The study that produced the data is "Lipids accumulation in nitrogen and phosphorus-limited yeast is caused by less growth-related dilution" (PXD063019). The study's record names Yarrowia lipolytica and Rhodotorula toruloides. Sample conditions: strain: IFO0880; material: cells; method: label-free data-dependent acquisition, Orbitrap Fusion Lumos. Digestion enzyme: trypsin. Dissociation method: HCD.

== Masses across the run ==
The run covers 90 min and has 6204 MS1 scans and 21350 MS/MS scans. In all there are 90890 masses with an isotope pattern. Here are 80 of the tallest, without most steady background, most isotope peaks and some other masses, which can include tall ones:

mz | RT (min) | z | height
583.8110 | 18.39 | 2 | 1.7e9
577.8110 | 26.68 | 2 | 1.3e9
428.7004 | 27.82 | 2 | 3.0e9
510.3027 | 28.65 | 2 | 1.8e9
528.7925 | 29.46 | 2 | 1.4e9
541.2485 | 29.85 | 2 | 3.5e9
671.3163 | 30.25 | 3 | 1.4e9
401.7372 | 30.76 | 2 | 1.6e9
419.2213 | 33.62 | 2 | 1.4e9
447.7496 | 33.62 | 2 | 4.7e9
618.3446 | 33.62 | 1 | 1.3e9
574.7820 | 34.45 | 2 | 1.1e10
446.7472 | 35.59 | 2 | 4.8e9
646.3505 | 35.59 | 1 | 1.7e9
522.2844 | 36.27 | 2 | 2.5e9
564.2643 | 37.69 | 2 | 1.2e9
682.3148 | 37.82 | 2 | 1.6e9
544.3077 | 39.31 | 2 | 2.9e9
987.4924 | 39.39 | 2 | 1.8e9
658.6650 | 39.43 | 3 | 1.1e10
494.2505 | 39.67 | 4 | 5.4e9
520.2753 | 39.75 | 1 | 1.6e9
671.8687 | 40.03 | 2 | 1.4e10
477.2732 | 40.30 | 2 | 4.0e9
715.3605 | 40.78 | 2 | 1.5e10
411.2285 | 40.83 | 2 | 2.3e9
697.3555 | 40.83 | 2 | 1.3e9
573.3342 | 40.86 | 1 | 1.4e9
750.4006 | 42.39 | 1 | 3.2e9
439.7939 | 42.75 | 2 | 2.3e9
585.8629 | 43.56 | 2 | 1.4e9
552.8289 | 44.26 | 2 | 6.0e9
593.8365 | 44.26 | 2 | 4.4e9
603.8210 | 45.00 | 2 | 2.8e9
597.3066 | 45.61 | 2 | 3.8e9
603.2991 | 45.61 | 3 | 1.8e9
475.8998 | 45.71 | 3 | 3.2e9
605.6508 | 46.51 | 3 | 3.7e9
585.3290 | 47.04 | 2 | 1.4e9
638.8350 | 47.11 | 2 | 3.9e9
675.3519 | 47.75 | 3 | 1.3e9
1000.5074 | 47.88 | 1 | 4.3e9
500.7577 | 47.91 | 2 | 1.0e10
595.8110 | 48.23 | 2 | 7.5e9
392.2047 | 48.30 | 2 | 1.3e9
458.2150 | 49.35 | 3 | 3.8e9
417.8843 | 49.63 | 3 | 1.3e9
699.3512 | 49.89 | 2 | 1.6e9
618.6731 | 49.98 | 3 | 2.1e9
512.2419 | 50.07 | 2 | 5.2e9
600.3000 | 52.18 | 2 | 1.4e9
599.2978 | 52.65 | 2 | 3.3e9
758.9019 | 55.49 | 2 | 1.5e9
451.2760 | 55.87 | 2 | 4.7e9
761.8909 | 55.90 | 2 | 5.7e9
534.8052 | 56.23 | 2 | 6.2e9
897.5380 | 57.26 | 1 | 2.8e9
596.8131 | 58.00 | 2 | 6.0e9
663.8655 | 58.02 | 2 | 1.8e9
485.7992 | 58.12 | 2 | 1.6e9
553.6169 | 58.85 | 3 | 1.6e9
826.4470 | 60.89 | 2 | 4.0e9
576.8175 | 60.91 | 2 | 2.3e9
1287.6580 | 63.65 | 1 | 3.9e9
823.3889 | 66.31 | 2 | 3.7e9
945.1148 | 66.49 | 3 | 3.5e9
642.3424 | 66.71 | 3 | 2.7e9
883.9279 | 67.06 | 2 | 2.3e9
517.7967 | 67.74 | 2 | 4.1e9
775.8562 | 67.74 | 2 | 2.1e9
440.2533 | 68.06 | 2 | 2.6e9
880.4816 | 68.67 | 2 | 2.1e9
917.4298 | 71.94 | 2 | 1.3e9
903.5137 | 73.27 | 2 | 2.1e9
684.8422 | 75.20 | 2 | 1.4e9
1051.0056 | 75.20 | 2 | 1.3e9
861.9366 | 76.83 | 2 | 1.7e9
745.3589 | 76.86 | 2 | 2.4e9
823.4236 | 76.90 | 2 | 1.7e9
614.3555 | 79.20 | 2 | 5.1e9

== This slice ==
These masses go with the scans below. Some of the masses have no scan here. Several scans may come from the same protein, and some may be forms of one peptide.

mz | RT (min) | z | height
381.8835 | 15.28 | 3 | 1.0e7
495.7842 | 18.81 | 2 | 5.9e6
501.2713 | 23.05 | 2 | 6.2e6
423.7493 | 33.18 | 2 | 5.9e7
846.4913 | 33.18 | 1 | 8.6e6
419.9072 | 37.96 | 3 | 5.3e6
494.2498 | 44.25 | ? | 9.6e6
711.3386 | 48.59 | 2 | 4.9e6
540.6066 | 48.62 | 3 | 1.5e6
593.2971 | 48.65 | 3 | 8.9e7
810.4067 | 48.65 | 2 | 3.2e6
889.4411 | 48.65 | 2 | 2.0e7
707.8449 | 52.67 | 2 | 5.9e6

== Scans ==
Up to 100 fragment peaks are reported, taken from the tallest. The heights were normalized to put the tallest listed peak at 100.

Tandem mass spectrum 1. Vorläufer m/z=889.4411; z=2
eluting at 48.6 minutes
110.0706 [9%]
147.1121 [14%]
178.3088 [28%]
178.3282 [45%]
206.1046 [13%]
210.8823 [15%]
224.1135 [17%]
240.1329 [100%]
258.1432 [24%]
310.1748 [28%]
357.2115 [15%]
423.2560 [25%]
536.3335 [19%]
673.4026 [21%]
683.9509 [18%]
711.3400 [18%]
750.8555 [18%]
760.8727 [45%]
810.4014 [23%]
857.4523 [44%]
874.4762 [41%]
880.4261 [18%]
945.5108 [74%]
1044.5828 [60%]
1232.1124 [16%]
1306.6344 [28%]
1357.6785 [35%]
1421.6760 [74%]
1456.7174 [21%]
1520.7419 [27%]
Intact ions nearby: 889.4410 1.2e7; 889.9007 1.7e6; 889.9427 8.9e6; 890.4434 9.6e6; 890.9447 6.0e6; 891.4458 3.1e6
Putative peptide: ASVVDDM(ox)VASNHLLYK
ID confidence: confident
From: Inositol-3-phosphate synthase (RHTO0S_16e04588g, A0A061BME0)
Annotation:
  147.11 y1
  310.17 y2
  423.26 y3
  673.40 y5
  874.48 y7
  945.51 y8
  1044.58 y9
  1306.63 y11
  1421.68 y12
  711.34 y12++
  1520.74 y13
  760.87 y13++
  810.40 y14++
  258.14 b3
  357.21 b4
  857.45 y7-NH3
  240.13 b3-H2O
  880.43 prec-H2O++
  110.07 H immonium

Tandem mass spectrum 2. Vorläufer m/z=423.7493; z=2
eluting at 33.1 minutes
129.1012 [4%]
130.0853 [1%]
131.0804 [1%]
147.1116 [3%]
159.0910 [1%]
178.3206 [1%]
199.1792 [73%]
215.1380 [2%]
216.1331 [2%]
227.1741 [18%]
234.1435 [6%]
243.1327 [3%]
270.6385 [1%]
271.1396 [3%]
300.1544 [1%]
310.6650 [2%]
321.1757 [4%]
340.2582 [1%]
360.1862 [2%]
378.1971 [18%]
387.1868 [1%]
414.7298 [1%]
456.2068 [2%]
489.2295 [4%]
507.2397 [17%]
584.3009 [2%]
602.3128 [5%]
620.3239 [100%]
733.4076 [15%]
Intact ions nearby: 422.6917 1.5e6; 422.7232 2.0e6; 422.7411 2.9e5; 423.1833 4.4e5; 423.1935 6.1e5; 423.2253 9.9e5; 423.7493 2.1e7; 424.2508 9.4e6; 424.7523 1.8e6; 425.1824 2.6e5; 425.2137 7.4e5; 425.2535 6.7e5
Putative peptide: LILEGSSK
ID confidence: confident
From: Inositol-1-monophosphatase (Rt10032_c03g1675, A0A511KB96)
Annotation:
  147.11 y1
  234.14 y2
  321.18 y3
  378.20 y4
  507.24 y5
  620.32 y6
  310.67 y6++
  733.41 y7
  227.17 b2
  340.26 b3
  129.10 y1-H2O
  130.09 y1-NH3
  216.13 y2-H2O
  360.19 y4-H2O
  489.23 y5-H2O
  602.31 y6-H2O
  199.18 a2
  215.14 int(LE-CO)
  243.13 int(LE)
  300.15 int(LEG)
  387.19 int(LEGS)

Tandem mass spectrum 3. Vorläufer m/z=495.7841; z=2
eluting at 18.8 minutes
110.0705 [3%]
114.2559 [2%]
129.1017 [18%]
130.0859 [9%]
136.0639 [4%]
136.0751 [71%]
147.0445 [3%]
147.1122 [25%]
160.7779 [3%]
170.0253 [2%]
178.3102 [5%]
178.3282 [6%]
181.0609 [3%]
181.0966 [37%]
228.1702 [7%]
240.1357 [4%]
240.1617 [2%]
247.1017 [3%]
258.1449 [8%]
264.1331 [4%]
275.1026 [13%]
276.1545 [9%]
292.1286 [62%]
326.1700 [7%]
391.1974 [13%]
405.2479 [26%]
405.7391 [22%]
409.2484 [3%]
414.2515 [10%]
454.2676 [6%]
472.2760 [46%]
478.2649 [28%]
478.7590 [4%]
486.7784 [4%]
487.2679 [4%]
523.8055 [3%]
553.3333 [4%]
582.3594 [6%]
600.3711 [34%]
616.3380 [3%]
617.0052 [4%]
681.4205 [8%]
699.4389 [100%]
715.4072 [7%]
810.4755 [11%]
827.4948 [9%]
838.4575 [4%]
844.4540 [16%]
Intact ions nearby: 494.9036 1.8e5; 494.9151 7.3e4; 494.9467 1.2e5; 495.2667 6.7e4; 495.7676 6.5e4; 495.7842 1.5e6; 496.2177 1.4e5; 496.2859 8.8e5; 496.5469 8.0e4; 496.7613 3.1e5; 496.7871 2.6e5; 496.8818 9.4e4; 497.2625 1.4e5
Putative peptide: YQVKPVEK
ID confidence: confident
From: Inositol-3-phosphate synthase (RHTO0S_16e04588g, A0A061BME0)
Annotation:
  147.11 y1
  276.15 y2
  472.28 y4
  600.37 y5
  699.44 y6
  827.49 y7
  414.25 y7++
  292.13 b2
  391.20 b3
  616.34 b5
  715.41 b6
  844.45 b7
  129.10 y1-H2O
  130.09 y1-NH3
  258.14 y2-H2O
  454.27 y4-H2O
  582.36 y5-H2O
  681.42 y6-H2O
  810.48 y7-NH3
  405.25 y7-H2O++
  405.74 y7-NH3++
  275.10 b2-NH3
  264.13 a2
  486.78 prec-H2O++
  487.27 prec-NH3++
  228.17 int(VK)
  326.17 int(PVE)
  136.08 Y immonium

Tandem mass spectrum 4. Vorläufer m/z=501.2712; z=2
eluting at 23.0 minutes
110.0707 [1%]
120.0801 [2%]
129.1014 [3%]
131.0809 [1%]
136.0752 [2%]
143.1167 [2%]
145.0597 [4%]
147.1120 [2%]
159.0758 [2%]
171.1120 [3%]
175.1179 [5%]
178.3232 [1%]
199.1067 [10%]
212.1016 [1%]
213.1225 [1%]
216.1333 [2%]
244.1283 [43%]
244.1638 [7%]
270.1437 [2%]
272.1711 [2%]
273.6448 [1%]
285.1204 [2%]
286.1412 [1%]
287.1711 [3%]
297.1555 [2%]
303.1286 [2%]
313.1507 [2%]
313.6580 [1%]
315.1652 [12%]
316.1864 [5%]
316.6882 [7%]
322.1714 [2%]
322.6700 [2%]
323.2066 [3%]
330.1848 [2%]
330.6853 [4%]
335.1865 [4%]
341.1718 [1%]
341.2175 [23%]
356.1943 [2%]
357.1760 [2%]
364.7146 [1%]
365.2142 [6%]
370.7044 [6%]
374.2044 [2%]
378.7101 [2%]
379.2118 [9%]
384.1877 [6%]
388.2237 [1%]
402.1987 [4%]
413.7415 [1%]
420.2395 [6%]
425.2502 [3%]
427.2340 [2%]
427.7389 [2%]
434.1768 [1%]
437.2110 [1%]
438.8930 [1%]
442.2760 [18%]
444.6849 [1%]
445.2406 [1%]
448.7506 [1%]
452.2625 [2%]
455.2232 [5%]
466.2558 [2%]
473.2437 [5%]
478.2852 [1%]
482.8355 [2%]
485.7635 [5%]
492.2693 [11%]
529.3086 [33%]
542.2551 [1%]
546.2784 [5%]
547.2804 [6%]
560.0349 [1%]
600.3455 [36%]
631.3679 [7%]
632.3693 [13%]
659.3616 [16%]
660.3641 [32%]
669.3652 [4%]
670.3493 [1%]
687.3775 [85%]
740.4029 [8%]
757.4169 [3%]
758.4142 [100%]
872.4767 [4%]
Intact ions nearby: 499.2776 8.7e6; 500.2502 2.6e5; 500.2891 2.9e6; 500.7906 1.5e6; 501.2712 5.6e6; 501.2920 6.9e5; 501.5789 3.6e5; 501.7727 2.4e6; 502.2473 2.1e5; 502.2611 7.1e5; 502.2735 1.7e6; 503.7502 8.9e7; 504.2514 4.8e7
Putative peptide: SGVASASPAVR
ID confidence: confident
From: Mannose-6-phosphate isomerase (FGENESH: predicted gene_9.255, A0A0K3CJB9)
Annotation:
  175.12 y1
  442.28 y4
  529.31 y5
  600.35 y6
  687.38 y7
  758.41 y8
  145.06 b2
  244.13 b3
  315.17 b4
  402.20 b5
  425.25 y4-NH3
  669.37 y7-H2O
  670.35 y7-NH3
  335.19 y7-H2O++
  740.40 y8-H2O
  370.70 y8-H2O++
  420.24 y9-H2O++
  448.75 y10-H2O++
  297.16 b4-H2O
  384.19 b5-H2O
  455.22 b6-H2O
  542.26 b7-H2O
  216.13 a3
  287.17 a4
  374.20 a5
  492.27 prec-H2O++
  131.08 int(AS-CO)
  143.12 int(VA-CO)
  159.08 int(AS)
  171.11 int(VA)

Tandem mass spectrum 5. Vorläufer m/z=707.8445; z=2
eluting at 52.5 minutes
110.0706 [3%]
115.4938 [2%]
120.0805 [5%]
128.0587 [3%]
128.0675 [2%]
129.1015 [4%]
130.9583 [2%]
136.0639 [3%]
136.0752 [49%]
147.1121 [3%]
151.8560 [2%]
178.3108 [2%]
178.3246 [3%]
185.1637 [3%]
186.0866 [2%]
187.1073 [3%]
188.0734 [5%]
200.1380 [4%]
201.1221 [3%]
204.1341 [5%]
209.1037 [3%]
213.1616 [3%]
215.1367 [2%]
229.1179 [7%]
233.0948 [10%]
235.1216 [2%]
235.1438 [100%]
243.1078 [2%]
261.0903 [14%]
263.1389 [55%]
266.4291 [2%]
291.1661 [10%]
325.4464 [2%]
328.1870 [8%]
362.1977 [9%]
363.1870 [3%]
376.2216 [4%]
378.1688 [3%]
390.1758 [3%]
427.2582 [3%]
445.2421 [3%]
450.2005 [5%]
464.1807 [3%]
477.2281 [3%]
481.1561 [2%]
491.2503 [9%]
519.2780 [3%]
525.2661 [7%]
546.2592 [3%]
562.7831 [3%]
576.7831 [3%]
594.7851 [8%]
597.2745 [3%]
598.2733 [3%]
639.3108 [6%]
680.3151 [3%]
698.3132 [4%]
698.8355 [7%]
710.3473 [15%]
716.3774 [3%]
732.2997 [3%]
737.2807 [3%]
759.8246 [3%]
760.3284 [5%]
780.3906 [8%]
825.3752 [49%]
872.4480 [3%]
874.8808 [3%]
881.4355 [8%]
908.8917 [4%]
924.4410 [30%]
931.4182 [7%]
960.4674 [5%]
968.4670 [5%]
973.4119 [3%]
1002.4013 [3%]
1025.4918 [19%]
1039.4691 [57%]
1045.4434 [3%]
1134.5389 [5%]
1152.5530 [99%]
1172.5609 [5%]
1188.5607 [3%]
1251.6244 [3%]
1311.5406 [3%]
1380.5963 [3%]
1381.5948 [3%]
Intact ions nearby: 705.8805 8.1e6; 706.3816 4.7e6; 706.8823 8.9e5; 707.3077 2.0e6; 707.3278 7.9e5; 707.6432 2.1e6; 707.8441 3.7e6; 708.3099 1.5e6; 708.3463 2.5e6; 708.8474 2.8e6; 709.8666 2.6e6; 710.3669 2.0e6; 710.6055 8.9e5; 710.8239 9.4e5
Putative peptide: YVLDVDANYASGK
ID confidence: confident
From: FGENESH: predicted gene_12.182 protein (FGENESH: predicted gene_12.182, A0A0K3CSJ5)
Annotation:
  147.11 y1
  204.13 y2
  291.17 y3
  525.27 y5
  639.31 y6
  710.35 y7
  825.38 y8
  924.44 y9
  1039.47 y10
  1152.55 y11
  576.78 y11++
  1251.62 y12
  263.14 b2
  376.22 b3
  491.25 b4
  129.10 y1-H2O
  187.11 y2-NH3
  1134.54 y11-H2O
  235.14 a2
  698.84 prec-H2O++
  185.16 int(VL-CO)
  186.09 int(AN)
  201.12 int(LD-CO)
  213.16 int(VL)
  229.12 int(LD)
  328.19 int(VLD)
  427.26 int(VLDV)
  464.18 int(DANY)
  136.08 Y immonium

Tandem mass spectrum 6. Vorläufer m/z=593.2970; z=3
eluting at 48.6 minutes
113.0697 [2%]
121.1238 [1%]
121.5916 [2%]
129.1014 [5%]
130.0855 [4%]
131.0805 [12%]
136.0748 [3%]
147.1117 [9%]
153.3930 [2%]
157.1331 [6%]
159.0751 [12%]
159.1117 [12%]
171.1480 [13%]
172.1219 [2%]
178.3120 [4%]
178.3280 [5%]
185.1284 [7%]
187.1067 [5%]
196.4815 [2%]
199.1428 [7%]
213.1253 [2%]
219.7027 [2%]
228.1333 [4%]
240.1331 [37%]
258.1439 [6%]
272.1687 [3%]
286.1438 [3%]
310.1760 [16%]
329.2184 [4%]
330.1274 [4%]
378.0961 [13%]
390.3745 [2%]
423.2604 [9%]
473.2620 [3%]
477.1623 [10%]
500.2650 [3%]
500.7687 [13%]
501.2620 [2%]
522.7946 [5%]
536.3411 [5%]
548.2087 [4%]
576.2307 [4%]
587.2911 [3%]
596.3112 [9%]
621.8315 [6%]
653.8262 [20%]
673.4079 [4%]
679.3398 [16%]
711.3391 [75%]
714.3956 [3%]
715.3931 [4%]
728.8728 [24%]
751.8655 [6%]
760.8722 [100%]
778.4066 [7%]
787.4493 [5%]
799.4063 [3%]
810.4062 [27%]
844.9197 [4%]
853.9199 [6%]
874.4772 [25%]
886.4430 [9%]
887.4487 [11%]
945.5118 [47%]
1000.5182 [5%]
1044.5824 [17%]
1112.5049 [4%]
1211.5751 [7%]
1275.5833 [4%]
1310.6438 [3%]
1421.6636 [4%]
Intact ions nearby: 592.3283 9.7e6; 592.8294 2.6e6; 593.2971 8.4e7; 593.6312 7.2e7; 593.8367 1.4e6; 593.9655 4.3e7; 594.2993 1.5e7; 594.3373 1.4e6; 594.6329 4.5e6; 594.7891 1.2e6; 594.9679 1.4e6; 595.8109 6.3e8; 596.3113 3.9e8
Same neutral mass as scan 1, in a different charge state and at about the same time. The peaks in common include scan 1's y5, y7, y8, y9, y12, y12++, y13++ and y14++.
Putative peptide: ASVVDDM(ox)VASNHLLYK
ID confidence: confident
From: Inositol-3-phosphate synthase (RHTO0S_16e04588g, A0A061BME0)
Annotation:
  147.11 y1
  310.18 y2
  423.26 y3
  536.34 y4
  673.41 y5
  787.45 y6
  874.48 y7
  945.51 y8
  473.26 y8++
  1044.58 y9
  522.79 y9++
  596.31 y10++
  653.83 y11++
  1421.66 y12
  711.34 y12++
  760.87 y13++
  810.41 y14++
  853.92 y15++
  159.08 b2
  258.14 b3
  129.10 y1-H2O
  130.09 y1-NH3
  679.34 y12-CH4SO++
  728.87 y13-CH4SO++
  751.87 y13-H2O++
  778.41 y14-CH4SO++
  844.92 y15-H2O++
  240.13 b3-H2O
  131.08 a2
  587.29 prec-H2O+++
  159.11 int(SV-CO)
  171.15 int(VV-CO)
  187.11 int(SV)
  199.14 int(VV)
  330.13 int(VDD)
  378.10 int(DDM(ox))
  477.16 int(VDDM(ox))
  136.07 Y immonium

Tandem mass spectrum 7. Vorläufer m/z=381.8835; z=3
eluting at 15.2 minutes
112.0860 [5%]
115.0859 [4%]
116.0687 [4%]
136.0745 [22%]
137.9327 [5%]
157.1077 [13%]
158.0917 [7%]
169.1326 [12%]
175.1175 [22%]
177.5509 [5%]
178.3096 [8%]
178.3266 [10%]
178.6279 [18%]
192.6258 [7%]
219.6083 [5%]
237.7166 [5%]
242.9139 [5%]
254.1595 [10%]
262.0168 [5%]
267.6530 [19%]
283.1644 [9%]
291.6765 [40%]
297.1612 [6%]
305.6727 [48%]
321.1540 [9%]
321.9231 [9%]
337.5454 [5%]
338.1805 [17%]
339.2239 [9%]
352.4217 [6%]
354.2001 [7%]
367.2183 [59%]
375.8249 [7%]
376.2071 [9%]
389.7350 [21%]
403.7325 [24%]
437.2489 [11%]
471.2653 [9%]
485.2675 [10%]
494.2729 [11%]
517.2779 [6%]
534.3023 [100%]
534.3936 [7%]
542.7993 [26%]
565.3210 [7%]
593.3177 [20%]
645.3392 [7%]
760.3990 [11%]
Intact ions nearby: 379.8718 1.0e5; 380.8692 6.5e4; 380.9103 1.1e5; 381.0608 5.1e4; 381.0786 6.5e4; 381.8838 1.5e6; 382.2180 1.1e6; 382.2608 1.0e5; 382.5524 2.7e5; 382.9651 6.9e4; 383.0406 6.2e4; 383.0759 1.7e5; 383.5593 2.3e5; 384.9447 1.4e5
Putative peptide: RRAPEPVYR
ID confidence: confident
From: FGENESH: predicted gene_12.182 protein (FGENESH: predicted gene_12.182, A0A0K3CSJ5)
Annotation:
  175.12 y1
  338.18 y2
  437.25 y3
  534.30 y4
  267.65 y4++
  760.40 y6
  494.27 y8++
  157.11 b2++
  192.63 b3++
  305.67 b5++
  354.20 b6++
  403.73 b7++
  485.27 b8++
  158.09 y1-NH3
  321.15 y2-NH3
  517.28 y4-NH3
  645.34 y5-H2O
  367.22 b3-NH3
  593.32 b5-NH3
  297.16 b5-NH3++
  376.21 prec-NH3+++
  112.09 R-NH3 immonium
  136.07 Y immonium

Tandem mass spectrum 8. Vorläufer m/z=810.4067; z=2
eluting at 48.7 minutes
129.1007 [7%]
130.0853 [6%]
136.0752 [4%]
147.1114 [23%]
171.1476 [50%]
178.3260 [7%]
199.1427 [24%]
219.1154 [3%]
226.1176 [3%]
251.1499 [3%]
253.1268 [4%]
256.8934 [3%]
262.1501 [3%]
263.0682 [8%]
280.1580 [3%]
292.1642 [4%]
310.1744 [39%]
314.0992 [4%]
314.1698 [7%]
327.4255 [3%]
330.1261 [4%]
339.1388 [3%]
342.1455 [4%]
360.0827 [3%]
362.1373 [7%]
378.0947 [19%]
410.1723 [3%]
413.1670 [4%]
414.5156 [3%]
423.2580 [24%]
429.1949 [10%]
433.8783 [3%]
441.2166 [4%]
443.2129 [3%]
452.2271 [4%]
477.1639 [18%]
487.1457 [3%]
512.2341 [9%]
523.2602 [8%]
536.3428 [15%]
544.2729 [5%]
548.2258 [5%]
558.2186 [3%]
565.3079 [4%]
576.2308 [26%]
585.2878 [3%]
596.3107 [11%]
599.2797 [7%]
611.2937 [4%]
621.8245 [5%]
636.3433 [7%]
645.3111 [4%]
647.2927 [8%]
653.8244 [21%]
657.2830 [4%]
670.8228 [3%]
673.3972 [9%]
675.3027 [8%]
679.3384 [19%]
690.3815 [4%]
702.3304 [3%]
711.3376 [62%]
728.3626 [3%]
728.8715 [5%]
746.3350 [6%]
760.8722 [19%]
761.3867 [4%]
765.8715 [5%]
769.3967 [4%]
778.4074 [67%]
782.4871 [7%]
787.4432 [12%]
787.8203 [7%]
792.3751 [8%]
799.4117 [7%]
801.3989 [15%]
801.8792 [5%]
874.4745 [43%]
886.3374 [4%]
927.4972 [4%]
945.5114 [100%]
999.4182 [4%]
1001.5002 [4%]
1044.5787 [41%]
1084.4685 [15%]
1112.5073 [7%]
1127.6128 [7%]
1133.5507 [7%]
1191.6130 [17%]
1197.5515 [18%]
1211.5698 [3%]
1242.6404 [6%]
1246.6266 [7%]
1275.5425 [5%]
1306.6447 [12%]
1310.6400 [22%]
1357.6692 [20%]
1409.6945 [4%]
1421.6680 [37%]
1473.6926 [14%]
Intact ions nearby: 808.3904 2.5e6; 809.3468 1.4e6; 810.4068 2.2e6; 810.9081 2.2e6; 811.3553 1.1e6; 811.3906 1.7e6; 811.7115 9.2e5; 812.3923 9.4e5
Against scan 1, the neutral mass is about 158.07 Da lighter. The two peak together, so the shorter may have broken off the longer in the ion source. Recurring here: that scan's y5, y7, y8, y9, y11, y12, y12++ and y13++. Moved by the same mass: scan 1's b4 to 199.14 (b2 here).
Putative peptide: VVDDM(ox)VASNHLLYK
ID confidence: confident
From: Inositol-3-phosphate synthase (RHTO0S_16e04588g, A0A061BME0)
Annotation:
  147.11 y1
  310.17 y2
  423.26 y3
  536.34 y4
  673.40 y5
  787.44 y6
  874.47 y7
  945.51 y8
  1044.58 y9
  1191.61 y10
  596.31 y10++
  1306.64 y11
  653.82 y11++
  1421.67 y12
  711.34 y12++
  760.87 y13++
  199.14 b2
  314.17 b3
  429.19 b4
  576.23 b5
  675.30 b6
  746.34 b7
  1084.47 b10
  1197.55 b11
  599.28 b11++
  1310.64 b12
  1473.69 b13
  129.10 y1-H2O
  130.09 y1-NH3
  292.16 y2-H2O
  927.50 y8-H2O
  1127.61 y10-CH4SO
  1242.64 y11-CH4SO
  621.82 y11-CH4SO++
  645.31 y11-NH3++
  1357.67 y12-CH4SO
  679.34 y12-CH4SO++
  702.33 y12-H2O++
  728.87 y13-CH4SO++
  512.23 b5-CH4SO
  558.22 b5-H2O
  657.28 b6-H2O
  1133.55 b11-CH4SO
  1409.69 b13-CH4SO
  171.15 a2
  778.41 prec-CH4SO++
  801.40 prec-H2O++
  251.15 int(HL)
  263.07 int(DM(ox))
  330.13 int(VDD)
  339.14 int(SNH)
  362.14 int(DM(ox)V)
  378.09 int(DDM(ox))
  477.16 int(VDDM(ox))
  136.08 Y immonium

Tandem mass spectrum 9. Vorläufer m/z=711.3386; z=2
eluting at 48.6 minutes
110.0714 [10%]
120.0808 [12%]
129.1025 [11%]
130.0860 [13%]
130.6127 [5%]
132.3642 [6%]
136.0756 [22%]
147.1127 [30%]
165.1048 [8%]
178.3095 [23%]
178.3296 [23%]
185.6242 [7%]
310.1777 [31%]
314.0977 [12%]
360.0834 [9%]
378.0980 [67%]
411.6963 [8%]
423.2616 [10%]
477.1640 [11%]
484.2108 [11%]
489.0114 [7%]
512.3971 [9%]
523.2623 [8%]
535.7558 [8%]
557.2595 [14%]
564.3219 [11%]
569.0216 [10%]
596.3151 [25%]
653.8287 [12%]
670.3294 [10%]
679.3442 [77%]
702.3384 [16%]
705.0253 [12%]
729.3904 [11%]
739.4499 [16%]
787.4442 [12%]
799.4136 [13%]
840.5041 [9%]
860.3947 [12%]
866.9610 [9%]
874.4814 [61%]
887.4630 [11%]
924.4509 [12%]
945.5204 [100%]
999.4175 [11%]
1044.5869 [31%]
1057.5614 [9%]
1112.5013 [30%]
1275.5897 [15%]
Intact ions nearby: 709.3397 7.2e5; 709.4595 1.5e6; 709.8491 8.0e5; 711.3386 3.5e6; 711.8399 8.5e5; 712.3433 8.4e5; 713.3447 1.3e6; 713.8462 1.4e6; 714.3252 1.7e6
Compared with scan 8, the neutral mass is about 198.14 Da lighter. Recurring here: that scan's y2, y3, y6, y7, y8, y9, y10++ and y11++. Moved by the same mass: that scan's b5 to 378.10 (b3 here), b6 to 477.16 (b4 here), b11 to 999.42 (b9 here), b12 to 1112.50 (b10 here).
Putative peptide: DDM(ox)VASNHLLYK
ID confidence: confident
From: Inositol-3-phosphate synthase (RHTO0S_16e04588g, A0A061BME0)
Annotation:
  147.11 y1
  310.18 y2
  423.26 y3
  787.44 y6
  874.48 y7
  945.52 y8
  1044.59 y9
  596.32 y10++
  653.83 y11++
  378.10 b3
  477.16 b4
  999.42 b9
  1112.50 b10
  129.10 y1-H2O
  130.09 y1-NH3
  314.10 b3-CH4SO
  360.08 b3-H2O
  679.34 prec-CH4SO++
  702.34 prec-H2O++
  110.07 H immonium
  136.08 Y immonium

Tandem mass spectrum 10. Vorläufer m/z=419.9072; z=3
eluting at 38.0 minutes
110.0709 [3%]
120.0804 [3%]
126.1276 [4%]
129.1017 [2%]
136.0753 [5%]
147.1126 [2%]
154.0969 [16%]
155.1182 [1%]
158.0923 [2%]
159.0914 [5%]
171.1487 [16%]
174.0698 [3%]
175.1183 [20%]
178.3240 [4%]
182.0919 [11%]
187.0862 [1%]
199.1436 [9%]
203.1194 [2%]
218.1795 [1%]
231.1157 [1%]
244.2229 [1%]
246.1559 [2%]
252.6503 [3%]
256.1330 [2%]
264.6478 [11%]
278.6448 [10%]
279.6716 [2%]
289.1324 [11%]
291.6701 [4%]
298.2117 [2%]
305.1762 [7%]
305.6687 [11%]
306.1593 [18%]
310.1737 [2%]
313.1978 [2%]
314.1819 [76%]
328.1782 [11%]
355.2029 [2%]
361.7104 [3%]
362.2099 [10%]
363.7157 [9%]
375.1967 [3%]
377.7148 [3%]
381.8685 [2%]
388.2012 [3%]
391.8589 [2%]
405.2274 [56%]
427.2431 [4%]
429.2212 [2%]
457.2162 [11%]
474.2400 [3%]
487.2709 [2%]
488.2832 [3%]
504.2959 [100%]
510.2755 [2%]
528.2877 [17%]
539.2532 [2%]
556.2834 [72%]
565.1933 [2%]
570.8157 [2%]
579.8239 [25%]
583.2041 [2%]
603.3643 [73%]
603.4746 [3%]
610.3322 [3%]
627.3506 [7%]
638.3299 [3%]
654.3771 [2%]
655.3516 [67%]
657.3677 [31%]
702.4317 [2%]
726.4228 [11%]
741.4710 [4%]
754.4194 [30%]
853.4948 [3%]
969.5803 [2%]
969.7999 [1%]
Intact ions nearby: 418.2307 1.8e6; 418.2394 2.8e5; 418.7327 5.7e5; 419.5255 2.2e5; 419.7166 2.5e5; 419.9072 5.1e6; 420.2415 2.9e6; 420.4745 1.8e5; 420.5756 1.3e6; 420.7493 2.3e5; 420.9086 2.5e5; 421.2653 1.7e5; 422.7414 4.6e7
Putative peptide: VGRNEVVVVMR
ID confidence: confident
From: Eukaryotic translation initiation factor 2 subunit alpha (Rt10032_c07g3332, A0A511KHB3)
Annotation:
  175.12 y1
  306.16 y2
  405.23 y3
  203.12 y3++
  504.30 y4
  252.65 y4++
  603.36 y5
  702.43 y6
  579.82 y10++
  313.20 b3
  427.24 b4
  556.28 b5
  278.64 b5++
  655.35 b6
  328.18 b6++
  754.42 b7
  377.71 b7++
  853.49 b8
  158.09 y1-NH3
  289.13 y2-NH3
  388.20 y3-NH3
  487.27 y4-NH3
  570.82 y10-H2O++
  539.25 b5-NH3
  638.33 b6-NH3
  129.10 a2
  528.29 a5
  726.42 a7
  171.15 int(VV-CO)
  199.14 int(VV)
  231.12 int(VM)
  298.21 int(VVV)
  457.22 int(GRNE)

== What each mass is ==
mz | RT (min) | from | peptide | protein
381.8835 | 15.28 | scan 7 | RRAPEPVYR | FGENESH: predicted gene_12.182 protein (A0A0K3CSJ5)
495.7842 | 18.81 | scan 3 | YQVKPVEK | Inositol-3-phosphate synthase (A0A061BME0)
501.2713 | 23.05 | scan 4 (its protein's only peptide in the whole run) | SGVASASPAVR | Mannose-6-phosphate isomerase (A0A0K3CJB9) (rests on one peptide)
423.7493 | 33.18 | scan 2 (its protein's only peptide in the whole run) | LILEGSSK | Inositol-1-monophosphatase (A0A511KB96) (rests on one peptide)
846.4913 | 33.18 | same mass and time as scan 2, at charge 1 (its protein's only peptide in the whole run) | LILEGSSK | Inositol-1-monophosphatase (A0A511KB96) (rests on one peptide)
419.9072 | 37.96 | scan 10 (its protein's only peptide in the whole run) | VGRNEVVVVMR | Eukaryotic translation initiation factor 2 subunit alpha (A0A511KHB3) (rests on one peptide)
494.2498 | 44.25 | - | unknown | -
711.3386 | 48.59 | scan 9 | DDM(ox)VASNHLLYK | Inositol-3-phosphate synthase (A0A061BME0)
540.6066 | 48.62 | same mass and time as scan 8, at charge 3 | VVDDM(ox)VASNHLLYK | Inositol-3-phosphate synthase (A0A061BME0)
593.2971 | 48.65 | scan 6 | ASVVDDM(ox)VASNHLLYK | Inositol-3-phosphate synthase (A0A061BME0)
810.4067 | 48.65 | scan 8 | VVDDM(ox)VASNHLLYK | Inositol-3-phosphate synthase (A0A061BME0)
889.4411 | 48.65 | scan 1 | ASVVDDM(ox)VASNHLLYK | Inositol-3-phosphate synthase (A0A061BME0)
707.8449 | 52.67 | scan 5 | YVLDVDANYASGK | FGENESH: predicted gene_12.182 protein (A0A0K3CSJ5)

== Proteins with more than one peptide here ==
- Scans 1, 3, 6, 8 and 9: 4 peptides of Inositol-3-phosphate synthase (RHTO0S_16e04588g, A0A061BME0). These scans cover residues 97-104 and 417-432 of its 589 residues.
- Scans 5 and 7: 2 peptides of FGENESH: predicted gene_12.182 protein (FGENESH: predicted gene_12.182, A0A0K3CSJ5). These scans cover residues 64-72 and 968-980 of its 1091 residues.